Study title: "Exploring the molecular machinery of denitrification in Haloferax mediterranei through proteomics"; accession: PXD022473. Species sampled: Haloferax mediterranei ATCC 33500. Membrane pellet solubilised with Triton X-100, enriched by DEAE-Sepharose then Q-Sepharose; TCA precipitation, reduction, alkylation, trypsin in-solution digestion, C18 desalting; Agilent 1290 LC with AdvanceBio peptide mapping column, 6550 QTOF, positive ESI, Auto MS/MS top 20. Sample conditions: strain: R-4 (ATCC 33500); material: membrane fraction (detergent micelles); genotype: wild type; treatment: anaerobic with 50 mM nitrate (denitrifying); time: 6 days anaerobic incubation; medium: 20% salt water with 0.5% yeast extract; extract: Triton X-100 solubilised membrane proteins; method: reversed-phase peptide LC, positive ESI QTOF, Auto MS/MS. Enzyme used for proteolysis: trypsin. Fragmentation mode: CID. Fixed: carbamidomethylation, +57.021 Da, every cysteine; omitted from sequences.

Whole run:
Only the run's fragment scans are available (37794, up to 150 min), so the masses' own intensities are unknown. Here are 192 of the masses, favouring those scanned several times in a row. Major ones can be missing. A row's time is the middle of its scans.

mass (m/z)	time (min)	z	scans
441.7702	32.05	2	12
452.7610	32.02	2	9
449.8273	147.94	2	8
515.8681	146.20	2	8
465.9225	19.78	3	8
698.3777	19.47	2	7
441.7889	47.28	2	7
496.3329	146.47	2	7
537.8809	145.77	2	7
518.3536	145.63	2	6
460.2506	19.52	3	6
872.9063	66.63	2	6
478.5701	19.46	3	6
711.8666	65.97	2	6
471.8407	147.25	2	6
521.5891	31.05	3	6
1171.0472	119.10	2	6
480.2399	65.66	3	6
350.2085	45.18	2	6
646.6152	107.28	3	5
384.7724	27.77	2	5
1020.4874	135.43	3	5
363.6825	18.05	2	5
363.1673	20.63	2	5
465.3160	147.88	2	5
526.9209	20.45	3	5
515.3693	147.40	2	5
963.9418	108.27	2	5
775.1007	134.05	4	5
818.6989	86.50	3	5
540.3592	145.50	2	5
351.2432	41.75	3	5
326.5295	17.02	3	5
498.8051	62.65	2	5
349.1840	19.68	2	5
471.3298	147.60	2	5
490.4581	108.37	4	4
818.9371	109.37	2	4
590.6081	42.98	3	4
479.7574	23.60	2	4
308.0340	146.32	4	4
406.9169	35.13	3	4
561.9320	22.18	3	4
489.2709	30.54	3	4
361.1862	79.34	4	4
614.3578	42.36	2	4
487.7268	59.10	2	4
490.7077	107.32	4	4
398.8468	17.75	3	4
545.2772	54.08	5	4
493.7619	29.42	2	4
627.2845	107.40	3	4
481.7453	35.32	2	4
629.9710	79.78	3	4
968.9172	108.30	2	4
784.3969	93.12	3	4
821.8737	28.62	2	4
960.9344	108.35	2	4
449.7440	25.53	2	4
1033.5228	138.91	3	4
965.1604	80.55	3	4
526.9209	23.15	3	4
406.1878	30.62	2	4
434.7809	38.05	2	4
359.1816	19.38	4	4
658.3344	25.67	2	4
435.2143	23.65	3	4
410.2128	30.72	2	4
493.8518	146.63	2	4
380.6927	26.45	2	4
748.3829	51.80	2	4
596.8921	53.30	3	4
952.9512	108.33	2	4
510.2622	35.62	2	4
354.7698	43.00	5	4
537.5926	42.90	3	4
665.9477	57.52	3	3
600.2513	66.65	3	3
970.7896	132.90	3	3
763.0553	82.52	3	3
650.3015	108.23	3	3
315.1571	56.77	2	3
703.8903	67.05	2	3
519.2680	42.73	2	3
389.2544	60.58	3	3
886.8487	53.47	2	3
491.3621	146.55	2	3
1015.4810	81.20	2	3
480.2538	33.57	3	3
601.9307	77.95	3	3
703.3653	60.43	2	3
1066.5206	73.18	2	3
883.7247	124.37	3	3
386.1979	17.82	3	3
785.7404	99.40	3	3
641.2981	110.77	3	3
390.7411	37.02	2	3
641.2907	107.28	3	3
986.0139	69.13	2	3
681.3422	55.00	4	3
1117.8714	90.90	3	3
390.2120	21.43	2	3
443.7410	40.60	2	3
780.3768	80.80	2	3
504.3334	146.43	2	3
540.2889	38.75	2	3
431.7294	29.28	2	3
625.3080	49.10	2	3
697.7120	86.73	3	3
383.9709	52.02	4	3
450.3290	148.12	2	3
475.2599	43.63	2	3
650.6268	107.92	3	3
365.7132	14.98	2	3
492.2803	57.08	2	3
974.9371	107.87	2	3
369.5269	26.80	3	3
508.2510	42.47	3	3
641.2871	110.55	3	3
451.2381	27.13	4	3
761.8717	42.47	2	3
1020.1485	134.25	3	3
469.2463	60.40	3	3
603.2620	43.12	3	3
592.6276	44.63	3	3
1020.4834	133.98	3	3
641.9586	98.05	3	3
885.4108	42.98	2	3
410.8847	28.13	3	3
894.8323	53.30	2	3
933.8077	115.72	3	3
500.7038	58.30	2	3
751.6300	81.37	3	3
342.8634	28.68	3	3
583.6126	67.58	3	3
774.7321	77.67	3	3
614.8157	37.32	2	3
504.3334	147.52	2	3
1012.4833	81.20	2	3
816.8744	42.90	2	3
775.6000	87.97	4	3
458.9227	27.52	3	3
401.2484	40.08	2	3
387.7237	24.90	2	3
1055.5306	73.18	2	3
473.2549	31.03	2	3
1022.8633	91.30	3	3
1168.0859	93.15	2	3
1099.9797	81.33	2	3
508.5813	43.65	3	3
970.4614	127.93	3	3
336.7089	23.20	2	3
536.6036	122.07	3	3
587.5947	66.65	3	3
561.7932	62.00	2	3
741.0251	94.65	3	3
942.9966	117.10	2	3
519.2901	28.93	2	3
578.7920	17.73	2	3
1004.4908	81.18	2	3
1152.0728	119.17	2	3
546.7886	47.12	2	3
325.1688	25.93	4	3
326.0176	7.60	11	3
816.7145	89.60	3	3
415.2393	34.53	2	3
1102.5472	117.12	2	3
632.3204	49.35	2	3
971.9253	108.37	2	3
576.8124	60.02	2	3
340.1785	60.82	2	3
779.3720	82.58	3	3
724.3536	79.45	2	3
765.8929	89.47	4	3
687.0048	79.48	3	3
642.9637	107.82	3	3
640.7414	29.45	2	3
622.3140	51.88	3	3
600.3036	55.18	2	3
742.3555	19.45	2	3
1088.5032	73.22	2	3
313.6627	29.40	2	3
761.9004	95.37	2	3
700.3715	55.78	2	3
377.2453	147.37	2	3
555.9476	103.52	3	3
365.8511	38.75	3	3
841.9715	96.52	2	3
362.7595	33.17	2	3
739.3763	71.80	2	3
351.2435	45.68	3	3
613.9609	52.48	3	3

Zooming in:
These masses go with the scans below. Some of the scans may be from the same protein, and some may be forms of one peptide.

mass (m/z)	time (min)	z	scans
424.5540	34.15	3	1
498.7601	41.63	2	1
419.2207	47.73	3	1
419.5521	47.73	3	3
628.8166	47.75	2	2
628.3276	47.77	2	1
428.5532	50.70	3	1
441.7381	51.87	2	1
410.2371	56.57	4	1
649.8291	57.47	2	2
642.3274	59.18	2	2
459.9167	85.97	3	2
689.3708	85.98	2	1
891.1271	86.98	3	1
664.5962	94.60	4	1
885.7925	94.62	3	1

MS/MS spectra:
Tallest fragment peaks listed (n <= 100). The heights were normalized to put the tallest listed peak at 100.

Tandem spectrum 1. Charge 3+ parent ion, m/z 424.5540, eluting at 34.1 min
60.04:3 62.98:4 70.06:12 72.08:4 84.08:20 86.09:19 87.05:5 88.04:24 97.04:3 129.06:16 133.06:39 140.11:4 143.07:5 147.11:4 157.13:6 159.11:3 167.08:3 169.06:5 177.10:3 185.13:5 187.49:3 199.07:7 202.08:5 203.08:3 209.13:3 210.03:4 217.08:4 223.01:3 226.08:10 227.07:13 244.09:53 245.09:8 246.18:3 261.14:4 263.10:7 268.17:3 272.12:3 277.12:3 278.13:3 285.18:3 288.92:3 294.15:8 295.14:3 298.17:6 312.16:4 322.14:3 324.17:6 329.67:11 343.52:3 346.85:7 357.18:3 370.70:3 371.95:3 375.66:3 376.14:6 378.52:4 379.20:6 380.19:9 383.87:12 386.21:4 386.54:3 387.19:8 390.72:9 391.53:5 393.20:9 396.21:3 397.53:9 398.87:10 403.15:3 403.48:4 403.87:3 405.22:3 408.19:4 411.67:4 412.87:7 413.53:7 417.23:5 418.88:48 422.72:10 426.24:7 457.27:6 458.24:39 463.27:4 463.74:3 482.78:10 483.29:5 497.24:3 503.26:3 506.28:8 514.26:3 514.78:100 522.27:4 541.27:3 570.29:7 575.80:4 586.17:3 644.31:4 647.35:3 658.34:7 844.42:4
Proposed sequence: DQLASVHINM(ox)K
How sure: secure
Identified fragments:
514.78: y9^2
244.09: b2
418.88: prec-NH3^3
458.24: y8^2
88.04: a1
84.08: K-NH3 immonium
86.09: L/I immonium
227.07: b2-NH3
329.67: y5^2
422.72: y7^2
390.72: y7-CH4SO^2
294.15: y2
506.28: y9-NH3^2
658.34: y5
570.29: y10-NH3^2
426.24: y8-CH4SO^2
157.13: int(LA-CO)
379.20: y6^2
185.13: int(LA)
72.08: V immonium
147.11: y1
408.19: y3
386.21: y10^3
261.14: y4^2
844.42: y7
497.24: b5-H2O
357.18: b3
370.70: y6-NH3^2
60.04: S immonium
503.26: y4-H2O
277.12: y2-NH3
343.52: y9^3

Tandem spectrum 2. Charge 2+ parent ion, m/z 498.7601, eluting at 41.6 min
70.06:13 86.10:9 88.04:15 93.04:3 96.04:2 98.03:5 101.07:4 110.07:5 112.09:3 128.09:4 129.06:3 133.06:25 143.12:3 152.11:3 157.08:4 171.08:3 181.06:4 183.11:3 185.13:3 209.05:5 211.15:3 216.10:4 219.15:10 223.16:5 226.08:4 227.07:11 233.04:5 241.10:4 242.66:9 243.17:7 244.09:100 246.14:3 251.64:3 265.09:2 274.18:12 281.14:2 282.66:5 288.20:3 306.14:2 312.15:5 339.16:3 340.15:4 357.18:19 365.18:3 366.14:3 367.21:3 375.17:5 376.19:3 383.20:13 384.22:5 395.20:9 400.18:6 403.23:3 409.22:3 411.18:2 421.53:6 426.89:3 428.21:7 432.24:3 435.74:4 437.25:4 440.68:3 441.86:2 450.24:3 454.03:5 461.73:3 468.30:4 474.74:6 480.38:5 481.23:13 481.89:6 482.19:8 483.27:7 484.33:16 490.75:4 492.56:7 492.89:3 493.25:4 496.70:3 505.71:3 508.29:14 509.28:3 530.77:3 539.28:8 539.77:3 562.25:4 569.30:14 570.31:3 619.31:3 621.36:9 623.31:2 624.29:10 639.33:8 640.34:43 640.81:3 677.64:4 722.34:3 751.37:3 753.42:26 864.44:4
Compared with scan 1, this peptide measures about 275.13 Da lighter. The peaks in common include that scan's b2 and b3. Moved by the same mass: that scan's y3 to 133.06 (y1 here), y5 to 383.20 (y3 here), y7 to 569.30 (y5 here).
Proposed sequence: DQLASVHIN
How sure: secure
Identified fragments:
244.09: b2
640.34: y6
753.42: y7
133.06: y1
357.18: b3
88.04: a1
569.30: y5
383.20: y3
86.10: L/I immonium
428.21: b4
110.07: H immonium
216.10: a2
340.15: b3-NH3
226.08: b2-H2O
437.25: int(SVHI)
246.14: y2
751.37: b7
339.16: b3-H2O
432.24: y8-H2O^2
376.19: b7^2
623.31: y6-NH3

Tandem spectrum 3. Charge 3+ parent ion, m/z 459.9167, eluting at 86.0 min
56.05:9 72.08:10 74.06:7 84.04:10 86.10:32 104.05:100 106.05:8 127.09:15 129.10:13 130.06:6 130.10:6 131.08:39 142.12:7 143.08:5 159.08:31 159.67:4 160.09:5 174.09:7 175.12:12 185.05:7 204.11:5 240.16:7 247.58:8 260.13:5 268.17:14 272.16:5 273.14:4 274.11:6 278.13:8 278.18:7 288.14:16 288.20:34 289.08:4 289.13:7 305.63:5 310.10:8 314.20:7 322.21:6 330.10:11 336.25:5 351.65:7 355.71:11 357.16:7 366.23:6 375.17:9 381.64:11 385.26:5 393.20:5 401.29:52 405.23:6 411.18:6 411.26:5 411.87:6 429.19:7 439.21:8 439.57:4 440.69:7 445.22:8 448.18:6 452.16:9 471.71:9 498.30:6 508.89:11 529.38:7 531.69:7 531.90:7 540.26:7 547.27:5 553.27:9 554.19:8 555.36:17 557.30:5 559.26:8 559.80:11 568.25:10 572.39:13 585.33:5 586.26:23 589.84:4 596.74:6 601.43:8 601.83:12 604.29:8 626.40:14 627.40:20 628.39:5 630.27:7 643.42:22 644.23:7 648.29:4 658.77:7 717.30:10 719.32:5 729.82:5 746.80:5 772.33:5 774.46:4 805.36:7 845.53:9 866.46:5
Proposed sequence: SATWSAMAK(carb)ILR
How sure: probable
Identified fragments:
104.05: M immonium
401.29: y3
131.08: a2
288.20: y2
86.10: L/I immonium
586.26: b6-H2O
643.42: y5
555.36: y4-NH3
626.40: y5-NH3
572.39: y4
175.12: y1
559.80: y9^2
717.30: b7-H2O
375.17: int(TWS)
357.16: int(TWS-H2O)
278.18: y4-NH3^2
260.13: b3
774.46: y6

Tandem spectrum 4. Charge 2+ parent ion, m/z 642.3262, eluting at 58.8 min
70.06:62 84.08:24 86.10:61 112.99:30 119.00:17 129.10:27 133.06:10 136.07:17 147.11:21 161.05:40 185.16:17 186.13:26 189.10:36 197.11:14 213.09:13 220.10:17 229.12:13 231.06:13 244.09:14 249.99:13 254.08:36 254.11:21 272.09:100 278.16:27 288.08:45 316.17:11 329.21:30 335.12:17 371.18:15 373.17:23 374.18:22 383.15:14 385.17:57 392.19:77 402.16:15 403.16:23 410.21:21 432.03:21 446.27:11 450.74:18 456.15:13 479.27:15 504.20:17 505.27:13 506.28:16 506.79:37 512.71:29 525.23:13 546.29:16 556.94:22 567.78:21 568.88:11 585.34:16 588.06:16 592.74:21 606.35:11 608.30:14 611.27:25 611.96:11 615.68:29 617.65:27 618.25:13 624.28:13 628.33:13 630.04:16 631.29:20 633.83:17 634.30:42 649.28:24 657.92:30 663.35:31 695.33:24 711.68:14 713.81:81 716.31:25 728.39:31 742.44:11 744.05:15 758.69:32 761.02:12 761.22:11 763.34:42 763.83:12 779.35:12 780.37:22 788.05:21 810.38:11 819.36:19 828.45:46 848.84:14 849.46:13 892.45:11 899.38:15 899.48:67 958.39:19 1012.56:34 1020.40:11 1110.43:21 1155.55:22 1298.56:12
Proposed sequence: (fo)-DQLASVHINMK
How sure: probable
Identified fragments:
272.09: b2
899.48: y8
86.10: L/I immonium
385.17: b3
828.45: y7
506.79: y9^2
254.08: b2-H2O
1012.56: y9
278.16: y2
129.10: y1-H2O
84.08: K-NH3 immonium
147.11: y1
244.09: a2
505.27: y4
525.23: b5-H2O
892.45: b8

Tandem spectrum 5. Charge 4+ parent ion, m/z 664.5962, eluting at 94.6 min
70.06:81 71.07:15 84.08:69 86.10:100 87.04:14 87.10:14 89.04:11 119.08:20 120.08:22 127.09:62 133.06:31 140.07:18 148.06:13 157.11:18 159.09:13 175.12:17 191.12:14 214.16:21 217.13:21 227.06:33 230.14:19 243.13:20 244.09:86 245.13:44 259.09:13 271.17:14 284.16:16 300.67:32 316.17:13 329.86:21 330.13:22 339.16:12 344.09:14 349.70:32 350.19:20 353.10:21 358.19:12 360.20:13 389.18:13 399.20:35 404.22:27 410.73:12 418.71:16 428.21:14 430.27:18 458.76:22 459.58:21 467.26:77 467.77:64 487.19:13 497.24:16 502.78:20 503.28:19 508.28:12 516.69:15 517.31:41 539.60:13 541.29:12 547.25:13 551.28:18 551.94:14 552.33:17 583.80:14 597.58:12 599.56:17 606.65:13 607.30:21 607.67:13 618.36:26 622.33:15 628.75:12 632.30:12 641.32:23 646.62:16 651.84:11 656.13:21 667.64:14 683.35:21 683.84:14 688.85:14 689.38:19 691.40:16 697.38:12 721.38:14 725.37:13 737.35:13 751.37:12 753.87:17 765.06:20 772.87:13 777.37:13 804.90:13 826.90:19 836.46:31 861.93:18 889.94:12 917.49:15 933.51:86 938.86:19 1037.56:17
Against scan 2, the neutral mass is about 1658.85 Da heavier. Shared peaks include that scan's b2, b4 and b7.
Proposed sequence: DQLASVHINMK(carb)IEEAPFATLTQR
How sure: favoured
Identified fragments:
86.10: L/I immonium
933.51: y8
244.09: b2
70.06: P immonium
467.26: y8^2
517.31: y4
227.06: b2-NH3
300.67: y5-H2O^2
836.46: y7
404.22: y3
618.36: y5
330.13: int(EEA)
120.08: F immonium
607.30: b16^3
502.78: y9^2
689.38: y6
551.28: b14^3
861.93: b15^2
157.11: y1-H2O
175.12: y1
497.24: b5-H2O
428.21: b4
688.85: b12-NH3^2
632.30: b11-NH3^2
751.37: b7
339.16: b3-H2O

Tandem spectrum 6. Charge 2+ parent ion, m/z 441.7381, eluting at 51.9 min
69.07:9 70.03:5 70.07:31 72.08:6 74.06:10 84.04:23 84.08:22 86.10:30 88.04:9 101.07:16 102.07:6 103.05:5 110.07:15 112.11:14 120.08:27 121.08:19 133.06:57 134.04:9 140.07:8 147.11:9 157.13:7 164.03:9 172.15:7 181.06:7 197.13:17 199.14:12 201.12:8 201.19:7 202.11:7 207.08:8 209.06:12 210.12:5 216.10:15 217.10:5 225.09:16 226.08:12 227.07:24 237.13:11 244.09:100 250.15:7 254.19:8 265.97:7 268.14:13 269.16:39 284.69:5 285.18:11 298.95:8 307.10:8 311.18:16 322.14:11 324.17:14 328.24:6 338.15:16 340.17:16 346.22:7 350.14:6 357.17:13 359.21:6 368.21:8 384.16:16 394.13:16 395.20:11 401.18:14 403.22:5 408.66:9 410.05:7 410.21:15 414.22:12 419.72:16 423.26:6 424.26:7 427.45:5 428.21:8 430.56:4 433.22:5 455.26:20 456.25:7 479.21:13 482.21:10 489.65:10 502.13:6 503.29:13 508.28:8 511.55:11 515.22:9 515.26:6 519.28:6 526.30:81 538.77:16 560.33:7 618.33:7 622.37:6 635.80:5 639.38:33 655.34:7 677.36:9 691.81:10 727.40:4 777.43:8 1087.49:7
Compared with scan 2, this peptide measures about 114.04 Da lighter. The peaks in common include scan 2's b2, b3 and b4. Shifted by that mass: that scan's y3 to 269.16 (y2 here), y5 to 455.26 (y4 here), y6 to 526.30 (y5 here), y7 to 639.38 (y6 here).
Proposed sequence: DQLASVHI
How sure: probable
Identified fragments:
244.09: b2
526.30: y5
269.16: y2
639.38: y6
86.10: L/I immonium
227.07: b2-NH3
84.04: Q-NH3 immonium
455.26: y4
101.07: Q immonium
110.07: H immonium
216.10: a2
357.17: b3
226.08: b2-H2O
395.20: int(ASVH)
88.04: a1
508.28: y5-H2O
428.21: b4
72.08: V immonium

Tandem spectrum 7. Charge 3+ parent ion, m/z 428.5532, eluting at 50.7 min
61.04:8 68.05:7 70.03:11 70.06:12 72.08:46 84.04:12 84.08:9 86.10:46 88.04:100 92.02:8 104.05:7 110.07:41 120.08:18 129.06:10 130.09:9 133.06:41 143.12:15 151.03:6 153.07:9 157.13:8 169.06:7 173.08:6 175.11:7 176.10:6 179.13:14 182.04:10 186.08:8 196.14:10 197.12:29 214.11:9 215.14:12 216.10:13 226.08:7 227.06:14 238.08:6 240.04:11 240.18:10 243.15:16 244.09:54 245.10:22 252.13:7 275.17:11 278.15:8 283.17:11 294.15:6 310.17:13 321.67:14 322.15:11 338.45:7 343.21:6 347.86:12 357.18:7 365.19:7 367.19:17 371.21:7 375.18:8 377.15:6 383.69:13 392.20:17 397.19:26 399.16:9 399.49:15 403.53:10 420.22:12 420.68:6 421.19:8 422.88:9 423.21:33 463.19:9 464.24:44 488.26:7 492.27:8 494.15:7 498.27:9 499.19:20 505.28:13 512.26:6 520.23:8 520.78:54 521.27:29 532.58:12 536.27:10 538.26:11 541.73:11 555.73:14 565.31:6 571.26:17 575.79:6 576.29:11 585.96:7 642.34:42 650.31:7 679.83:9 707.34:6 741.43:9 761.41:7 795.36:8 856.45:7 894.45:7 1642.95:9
Against scan 1, the neutral mass is about 12.00 Da heavier. Recurring here: that scan's b2 and b3. Moved by the same mass, divided by the ion's charge: that scan's y8^2 to 464.24, y9^2 to 520.78.
Proposed sequence: DQLAS(fo)VHINMK
How sure: probable
Identified fragments:
88.04: a1
520.78: y9^2
244.09: b2
72.08: V immonium
86.10: L/I immonium
464.24: y8^2
642.34: y5
110.07: H immonium
392.20: y3
227.06: b2-NH3
321.67: y5^2
505.28: y4
216.10: a2
84.04: Q-NH3 immonium
576.29: y10-NH3^2
422.88: prec-NH3^3
130.09: y1-NH3
278.15: y2
357.18: b3
226.08: b2-H2O
371.21: y6^2
856.45: y7
488.26: y4-NH3
512.26: y9-NH3^2
575.79: y10-H2O^2

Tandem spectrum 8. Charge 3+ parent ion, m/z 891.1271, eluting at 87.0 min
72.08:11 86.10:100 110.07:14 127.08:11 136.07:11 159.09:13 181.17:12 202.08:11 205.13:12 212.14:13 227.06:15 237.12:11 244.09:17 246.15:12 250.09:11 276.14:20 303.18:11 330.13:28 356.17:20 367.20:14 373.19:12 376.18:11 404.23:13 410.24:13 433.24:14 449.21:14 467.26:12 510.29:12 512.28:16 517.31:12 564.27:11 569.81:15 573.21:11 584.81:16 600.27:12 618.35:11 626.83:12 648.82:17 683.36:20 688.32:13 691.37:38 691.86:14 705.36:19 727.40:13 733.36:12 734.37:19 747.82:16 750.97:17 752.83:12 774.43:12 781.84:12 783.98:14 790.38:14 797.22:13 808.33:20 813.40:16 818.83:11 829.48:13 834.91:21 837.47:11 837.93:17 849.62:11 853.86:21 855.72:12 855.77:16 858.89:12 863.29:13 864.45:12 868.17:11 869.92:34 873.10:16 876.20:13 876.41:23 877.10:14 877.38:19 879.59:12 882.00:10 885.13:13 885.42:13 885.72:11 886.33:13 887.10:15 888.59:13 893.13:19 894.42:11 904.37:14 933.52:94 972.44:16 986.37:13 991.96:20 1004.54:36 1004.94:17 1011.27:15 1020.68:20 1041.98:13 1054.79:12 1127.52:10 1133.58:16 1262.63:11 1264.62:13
Proposed sequence: DQLASVHINM(ox)K(carb)IEEAPFATLTQR
How sure: probable
Identified fragments:
86.10: L/I immonium
933.52: y8
1004.54: y9
869.92: b15^2
330.13: int(EEA)
705.36: b12^2
244.09: b2
648.82: b11^2
1133.58: y10
227.06: b2-NH3
110.07: H immonium
733.36: b7-H2O
467.26: y8^2
864.45: b8
517.31: y4
618.35: y5
376.18: b7^2
72.08: V immonium
1262.63: y11
303.18: y2

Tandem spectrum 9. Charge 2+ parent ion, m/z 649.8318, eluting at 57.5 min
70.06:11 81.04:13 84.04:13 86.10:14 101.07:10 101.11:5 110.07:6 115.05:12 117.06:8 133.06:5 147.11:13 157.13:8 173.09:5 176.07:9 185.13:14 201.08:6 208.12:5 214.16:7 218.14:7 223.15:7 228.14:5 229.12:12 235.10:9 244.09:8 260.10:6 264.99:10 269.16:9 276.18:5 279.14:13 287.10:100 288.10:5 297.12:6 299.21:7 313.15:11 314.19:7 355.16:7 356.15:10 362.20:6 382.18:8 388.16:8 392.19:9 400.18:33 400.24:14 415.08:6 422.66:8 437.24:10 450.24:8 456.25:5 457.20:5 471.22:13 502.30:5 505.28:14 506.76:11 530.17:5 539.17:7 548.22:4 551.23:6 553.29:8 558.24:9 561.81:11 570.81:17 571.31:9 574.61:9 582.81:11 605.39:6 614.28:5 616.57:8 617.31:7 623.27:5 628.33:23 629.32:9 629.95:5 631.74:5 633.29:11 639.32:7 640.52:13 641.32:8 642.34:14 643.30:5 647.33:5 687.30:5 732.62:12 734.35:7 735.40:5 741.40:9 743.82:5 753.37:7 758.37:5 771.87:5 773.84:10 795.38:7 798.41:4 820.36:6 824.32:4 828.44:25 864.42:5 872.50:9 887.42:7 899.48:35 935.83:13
Relative to scan 4, the neutral mass is about 15.01 Da heavier. The peaks in common include that scan's y1, y4, y7 and y8. Shifted by that mass: that scan's b2 to 287.10, b3 to 400.18.
Proposed sequence: (carb)-DQLASVHINMK
How sure: probable
Identified fragments:
287.10: b2
899.48: y8
400.18: b3
828.44: y7
570.81: y10^2
86.10: L/I immonium
642.34: y5
505.28: y4
471.22: b4
147.11: y1
561.81: y10-H2O^2
392.19: y3
558.24: b5
741.40: y6
450.24: y8^2
382.18: b3-H2O
641.32: prec-NH3^2
639.32: b6-H2O
110.07: H immonium
101.11: K immonium

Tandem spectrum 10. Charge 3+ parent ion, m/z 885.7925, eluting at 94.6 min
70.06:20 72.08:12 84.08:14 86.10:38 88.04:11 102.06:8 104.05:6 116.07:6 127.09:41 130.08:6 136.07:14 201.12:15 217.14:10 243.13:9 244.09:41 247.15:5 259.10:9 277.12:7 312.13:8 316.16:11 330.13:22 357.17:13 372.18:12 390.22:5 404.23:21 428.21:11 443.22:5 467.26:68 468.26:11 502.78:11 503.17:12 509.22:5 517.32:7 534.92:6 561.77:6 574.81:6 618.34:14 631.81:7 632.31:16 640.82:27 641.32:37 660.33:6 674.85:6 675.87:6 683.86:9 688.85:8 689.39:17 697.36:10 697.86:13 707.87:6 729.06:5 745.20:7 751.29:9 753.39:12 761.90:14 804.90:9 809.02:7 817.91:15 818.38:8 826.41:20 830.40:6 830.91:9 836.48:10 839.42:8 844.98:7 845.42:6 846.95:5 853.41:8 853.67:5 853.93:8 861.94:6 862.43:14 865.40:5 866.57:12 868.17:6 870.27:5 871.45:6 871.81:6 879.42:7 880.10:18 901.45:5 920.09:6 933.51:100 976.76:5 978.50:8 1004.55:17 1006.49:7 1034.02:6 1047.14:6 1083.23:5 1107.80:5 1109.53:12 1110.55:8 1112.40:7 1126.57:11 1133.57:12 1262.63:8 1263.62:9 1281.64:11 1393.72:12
Compared with scan 8, this peptide measures about 16.00 Da lighter. The peaks in common include scan 8's b2, y4, y8, y8^2, y9, y10 and y11. Shifted by that mass, divided by the ion's charge: that scan's b11^2 to 640.82, b12^2 to 697.36.
Proposed sequence: DQLASVHINMK(carb)IEEAPFATLTQR
How sure: probable
Identified fragments:
933.51: y8
467.26: y8^2
244.09: b2
86.10: L/I immonium
641.32: b11^2 M+1
640.82: b11^2
330.13: int(EEA)
404.23: y3
826.41: b14^2
70.06: P immonium
880.10: prec-NH3^3
689.39: y6
1004.55: y9
632.31: b11-NH3^2
817.91: b14-NH3^2
761.90: b13^2
697.86: b12^2 M+1
357.17: b3
1133.57: y10
372.18: int(IEE)
1109.53: b10
1393.72: b12
72.08: V immonium
753.39: b13-NH3^2
1126.57: b20^2
88.04: a1
502.78: y9^2
428.21: b4
697.36: b12^2
836.48: y7
1263.62: b11-NH3
830.91: y14-NH3^2
978.50: b9
688.85: b12-NH3^2
853.41: b15-NH3^2
1262.63: y11
102.06: E immonium
517.32: y4
631.81: y11^2
104.05: M immonium
861.94: b15^2
443.22: int(IEEA)
901.45: b16-H2O^2

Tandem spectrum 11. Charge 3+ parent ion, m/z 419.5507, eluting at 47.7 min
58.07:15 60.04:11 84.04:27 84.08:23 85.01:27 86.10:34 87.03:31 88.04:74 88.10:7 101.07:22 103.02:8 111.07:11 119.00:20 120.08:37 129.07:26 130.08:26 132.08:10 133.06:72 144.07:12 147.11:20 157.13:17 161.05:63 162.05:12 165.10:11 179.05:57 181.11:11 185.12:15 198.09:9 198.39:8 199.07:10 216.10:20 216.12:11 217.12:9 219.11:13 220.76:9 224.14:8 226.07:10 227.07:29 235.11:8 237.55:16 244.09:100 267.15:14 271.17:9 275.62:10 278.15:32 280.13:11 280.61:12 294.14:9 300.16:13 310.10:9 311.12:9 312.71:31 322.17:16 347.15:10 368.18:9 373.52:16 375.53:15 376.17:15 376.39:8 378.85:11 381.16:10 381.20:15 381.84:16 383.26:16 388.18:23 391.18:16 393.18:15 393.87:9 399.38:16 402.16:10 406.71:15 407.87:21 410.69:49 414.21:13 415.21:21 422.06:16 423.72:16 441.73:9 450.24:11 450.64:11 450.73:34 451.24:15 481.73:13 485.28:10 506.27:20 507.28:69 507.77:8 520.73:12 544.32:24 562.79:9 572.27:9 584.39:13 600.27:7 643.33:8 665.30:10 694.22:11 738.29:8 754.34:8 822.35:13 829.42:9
Against scan 1, this peptide measures about 15.01 Da lighter. Recurring here: that scan's b2 and y1. Moved by the same mass, divided by the ion's charge: scan 1's y3 to 393.18, y5 to 643.33, y7 to 829.42, y7^2 to 415.21, y8^2 to 450.73.
Proposed sequence: DQLASVHIN(deam)MK
How sure: secure
Identified fragments:
244.09: b2
88.04: a1
507.28: y9^2
86.10: L/I immonium
450.73: y8^2
278.15: y2
227.07: b2-NH3
84.04: Q-NH3 immonium
84.08: K-NH3 immonium
101.07: Q immonium
415.21: y7^2
147.11: y1
216.10: a2
506.27: y4
423.72: b8-H2O^2
393.18: y3
406.71: y7-NH3^2
481.73: b9-NH3^2
60.04: S immonium
562.79: y10-NH3^2
441.73: y8-H2O^2
829.42: y7
643.33: y5

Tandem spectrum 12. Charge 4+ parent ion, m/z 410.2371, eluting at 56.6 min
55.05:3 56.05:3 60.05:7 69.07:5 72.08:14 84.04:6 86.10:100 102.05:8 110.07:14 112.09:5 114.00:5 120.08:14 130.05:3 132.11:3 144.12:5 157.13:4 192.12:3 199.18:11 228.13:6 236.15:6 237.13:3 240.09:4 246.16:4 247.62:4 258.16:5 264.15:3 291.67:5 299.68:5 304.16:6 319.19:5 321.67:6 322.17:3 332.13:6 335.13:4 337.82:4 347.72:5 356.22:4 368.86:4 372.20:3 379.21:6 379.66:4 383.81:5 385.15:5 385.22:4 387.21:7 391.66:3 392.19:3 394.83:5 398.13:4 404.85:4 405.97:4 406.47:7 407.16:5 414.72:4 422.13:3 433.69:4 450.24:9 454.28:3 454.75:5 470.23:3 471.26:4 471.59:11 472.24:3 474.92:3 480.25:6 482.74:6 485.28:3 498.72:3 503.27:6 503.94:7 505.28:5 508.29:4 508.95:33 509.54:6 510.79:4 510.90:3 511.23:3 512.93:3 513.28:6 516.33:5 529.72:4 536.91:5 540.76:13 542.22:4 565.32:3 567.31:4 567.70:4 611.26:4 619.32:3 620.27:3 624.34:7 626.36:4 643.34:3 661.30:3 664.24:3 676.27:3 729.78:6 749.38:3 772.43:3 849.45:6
Relative to scan 9, the neutral mass is about 339.27 Da heavier. Recurring here: scan 9's y4 and y8^2. Shifted by that mass: scan 9's b2 to 626.36 (b5 here).
Proposed sequence: ILRDQLASVHINMK
How sure: probable
Identified fragments:
86.10: L/I immonium
508.95: y13^3
110.07: H immonium
72.08: V immonium
199.18: a2
450.24: y8^2
513.28: int(LRDQ)
84.04: Q-NH3 immonium
321.67: y5^2
112.09: R-NH3 immonium
505.28: y4
405.97: prec-NH3^4
385.22: int(LRD)
414.72: y7^2
626.36: b5
471.26: y12^3
619.32: y11-H2O^2

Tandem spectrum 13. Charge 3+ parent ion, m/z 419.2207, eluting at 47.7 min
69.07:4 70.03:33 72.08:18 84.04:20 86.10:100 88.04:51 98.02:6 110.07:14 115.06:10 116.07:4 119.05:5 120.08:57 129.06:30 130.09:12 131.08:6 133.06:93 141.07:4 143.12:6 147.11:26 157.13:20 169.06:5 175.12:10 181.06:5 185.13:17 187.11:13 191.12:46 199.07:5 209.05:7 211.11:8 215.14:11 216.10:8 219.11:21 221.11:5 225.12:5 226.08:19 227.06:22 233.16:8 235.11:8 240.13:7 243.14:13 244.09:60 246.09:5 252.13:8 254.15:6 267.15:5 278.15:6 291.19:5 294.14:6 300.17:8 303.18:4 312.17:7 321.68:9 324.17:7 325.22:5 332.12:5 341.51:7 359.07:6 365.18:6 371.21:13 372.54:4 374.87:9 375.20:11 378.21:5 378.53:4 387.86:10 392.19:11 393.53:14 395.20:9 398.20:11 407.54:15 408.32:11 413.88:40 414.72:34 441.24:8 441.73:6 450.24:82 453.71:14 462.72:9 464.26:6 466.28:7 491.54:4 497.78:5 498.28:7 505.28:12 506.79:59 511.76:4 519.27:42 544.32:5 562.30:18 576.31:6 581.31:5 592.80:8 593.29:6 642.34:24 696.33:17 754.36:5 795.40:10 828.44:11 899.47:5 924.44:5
Relative to scan 11, this peptide measures about 0.99 Da lighter. Shared peaks include scan 11's b2, y1 and y2. Moved by the same mass, divided by the ion's charge: scan 11's y3 to 392.19, y4 to 505.28, y5 to 642.34, y7 to 828.44, y7^2 to 414.72.
Proposed sequence: DQLASVHINMK
How sure: secure
Identified fragments:
86.10: L/I immonium
450.24: y8^2
244.09: b2
506.79: y9^2
88.04: a1
414.72: y7^2
147.11: y1
642.34: y5
227.06: b2-NH3
84.04: Q-NH3 immonium
226.08: b2-H2O
72.08: V immonium
562.30: y10-NH3^2
110.07: H immonium
371.21: y6^2
187.11: int(SV)
130.09: y1-NH3
505.28: y4
392.19: y3
828.44: y7
321.68: y5^2
441.24: y8-H2O^2
216.10: a2
498.28: y9-NH3^2
441.73: y8-NH3^2
278.15: y2
497.78: y9-H2O^2
899.47: y8
246.09: int(NM)

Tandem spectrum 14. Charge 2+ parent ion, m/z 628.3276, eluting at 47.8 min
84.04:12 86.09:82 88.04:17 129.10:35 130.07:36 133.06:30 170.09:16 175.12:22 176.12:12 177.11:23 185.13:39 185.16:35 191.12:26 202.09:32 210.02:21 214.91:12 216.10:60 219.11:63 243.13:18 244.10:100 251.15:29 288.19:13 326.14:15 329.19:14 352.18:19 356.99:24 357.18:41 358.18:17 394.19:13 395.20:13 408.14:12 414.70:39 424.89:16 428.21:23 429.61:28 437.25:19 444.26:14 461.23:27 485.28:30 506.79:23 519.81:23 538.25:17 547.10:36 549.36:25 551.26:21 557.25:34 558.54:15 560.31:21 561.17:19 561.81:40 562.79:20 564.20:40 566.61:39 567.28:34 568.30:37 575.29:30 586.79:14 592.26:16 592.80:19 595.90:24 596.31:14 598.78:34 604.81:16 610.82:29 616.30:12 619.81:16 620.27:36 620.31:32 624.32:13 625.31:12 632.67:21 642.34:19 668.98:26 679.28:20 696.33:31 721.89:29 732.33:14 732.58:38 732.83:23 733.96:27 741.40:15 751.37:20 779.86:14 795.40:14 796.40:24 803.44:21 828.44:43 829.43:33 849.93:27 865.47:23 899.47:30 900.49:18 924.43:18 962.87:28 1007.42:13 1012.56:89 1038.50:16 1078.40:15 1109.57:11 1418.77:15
The same neutral mass as scan 13, in a different charge state and at about the same time. The peaks in common include that scan's b2, y5, y7, y8 and y9^2.
Proposed sequence: DQLASVHINMK
How sure: secure
Identified fragments:
244.10: b2
1012.56: y9
86.09: L/I immonium
216.10: a2
828.44: y7
357.18: b3
561.81: y10-H2O^2
129.10: y1-H2O
899.47: y8
506.79: y9^2
428.21: b4
751.37: b7
437.25: int(SVHI)
642.34: y5
88.04: a1
619.81: prec-NH3^2
741.40: y6
329.19: a3
596.31: b6-H2O
395.20: int(ASVH)
625.31: y5-NH3

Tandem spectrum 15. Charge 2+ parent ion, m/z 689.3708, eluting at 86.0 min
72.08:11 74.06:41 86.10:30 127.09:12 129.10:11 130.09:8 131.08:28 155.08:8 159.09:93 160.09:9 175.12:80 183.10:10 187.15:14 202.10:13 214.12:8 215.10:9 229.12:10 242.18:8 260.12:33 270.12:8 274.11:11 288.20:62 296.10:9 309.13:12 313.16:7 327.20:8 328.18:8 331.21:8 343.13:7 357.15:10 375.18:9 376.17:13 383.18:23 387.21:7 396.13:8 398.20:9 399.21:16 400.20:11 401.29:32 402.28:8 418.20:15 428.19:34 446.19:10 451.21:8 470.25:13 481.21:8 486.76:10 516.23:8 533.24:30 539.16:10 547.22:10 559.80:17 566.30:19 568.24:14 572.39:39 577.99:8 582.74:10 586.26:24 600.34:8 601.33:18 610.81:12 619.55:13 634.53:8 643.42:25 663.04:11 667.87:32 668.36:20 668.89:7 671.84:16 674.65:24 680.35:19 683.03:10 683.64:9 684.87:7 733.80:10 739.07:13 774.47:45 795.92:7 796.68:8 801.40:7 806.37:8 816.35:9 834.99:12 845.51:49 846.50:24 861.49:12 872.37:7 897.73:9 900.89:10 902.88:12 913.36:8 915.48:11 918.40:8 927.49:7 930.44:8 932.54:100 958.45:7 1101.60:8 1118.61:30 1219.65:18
Same neutral mass as scan 3, in a different charge state and at about the same time. Recurring here: that scan's b3, y1, y2, y3, y4, y5, y6 and y9^2.
Proposed sequence: SATWSAMAK(carb)ILR
How sure: probable
Identified fragments:
932.54: y8
159.09: W immonium
175.12: y1
288.20: y2
845.51: y7
774.47: y6
74.06: T immonium
572.39: y4
428.19: b4-H2O
260.12: b3
401.29: y3
1118.61: y9
86.10: L/I immonium
533.24: b5
131.08: a2
643.42: y5
586.26: b6-H2O
680.35: prec-H2O^2
1219.65: y10
601.33: y10-H2O^2
559.80: y9^2
1101.60: y9-NH3

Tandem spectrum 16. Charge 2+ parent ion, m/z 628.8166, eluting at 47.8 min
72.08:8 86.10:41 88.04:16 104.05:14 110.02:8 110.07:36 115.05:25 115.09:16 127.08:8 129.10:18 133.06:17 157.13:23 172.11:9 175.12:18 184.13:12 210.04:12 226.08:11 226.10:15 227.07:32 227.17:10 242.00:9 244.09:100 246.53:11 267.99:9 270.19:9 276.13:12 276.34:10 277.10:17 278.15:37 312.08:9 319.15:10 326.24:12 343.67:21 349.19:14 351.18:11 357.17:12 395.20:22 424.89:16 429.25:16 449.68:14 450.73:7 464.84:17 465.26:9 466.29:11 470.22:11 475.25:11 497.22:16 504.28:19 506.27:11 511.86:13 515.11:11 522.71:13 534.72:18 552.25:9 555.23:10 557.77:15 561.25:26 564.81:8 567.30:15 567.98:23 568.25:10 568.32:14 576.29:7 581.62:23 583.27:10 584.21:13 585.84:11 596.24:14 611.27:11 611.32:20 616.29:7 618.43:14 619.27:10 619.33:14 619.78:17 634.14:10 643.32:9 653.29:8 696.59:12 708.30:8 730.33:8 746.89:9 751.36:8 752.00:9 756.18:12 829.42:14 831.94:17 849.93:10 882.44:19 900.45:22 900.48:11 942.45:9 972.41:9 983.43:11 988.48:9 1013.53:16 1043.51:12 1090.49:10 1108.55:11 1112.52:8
Same neutral mass as scan 11, in a different charge state and at about the same time. The peaks in common include scan 11's b2, y2, y4, y5, y7 and y8^2.
Proposed sequence: DQLASVHIN(deam)MK
How sure: probable
Identified fragments:
244.09: b2
86.10: L/I immonium
278.15: y2
110.07: H immonium
227.07: b2-NH3
900.45: y8
395.20: int(ASVH)
882.44: y8-H2O
129.10: y1-H2O
1013.53: y9
88.04: a1
104.05: M immonium
829.42: y7
357.17: b3
226.08: b2-H2O
506.27: y4
643.32: y5
751.36: b7
72.08: V immonium
450.73: y8^2

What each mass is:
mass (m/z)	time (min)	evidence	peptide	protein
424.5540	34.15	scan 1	DQLASVHINM(ox)K	dppA
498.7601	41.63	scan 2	DQLASVHIN	dppA
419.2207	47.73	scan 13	DQLASVHINMK	dppA
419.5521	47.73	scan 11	DQLASVHIN(deam)MK	dppA
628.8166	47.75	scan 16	DQLASVHIN(deam)MK	dppA
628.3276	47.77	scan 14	DQLASVHINMK	dppA
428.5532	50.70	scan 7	DQLAS(fo)VHINMK	dppA
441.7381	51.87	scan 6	DQLASVHI	dppA
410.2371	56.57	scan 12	ILRDQLASVHINMK	dppA
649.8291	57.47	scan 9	(carb)-DQLASVHINMK	dppA
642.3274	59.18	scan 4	(fo)-DQLASVHINMK	dppA
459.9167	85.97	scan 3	SATWSAMAK(carb)ILR	dppA
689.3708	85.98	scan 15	SATWSAMAK(carb)ILR	dppA
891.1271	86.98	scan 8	DQLASVHINM(ox)K(carb)IEEAPFATLTQR	dppA
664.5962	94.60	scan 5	DQLASVHINMK(carb)IEEAPFATLTQR (uncertain)	dppA, if the peptide is right
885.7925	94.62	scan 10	DQLASVHINMK(carb)IEEAPFATLTQR	dppA

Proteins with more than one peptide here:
- Scans 1, 2, 3, 4, 6, 7, 8, 9, 10, 11, 12, 13, 14, 15 and 16: 6 peptides of ABC transporter substrate-binding protein (dppA, I3R0P6). These scans cover residues 446-480 of its 615 residues. Scan 5 may belong here too.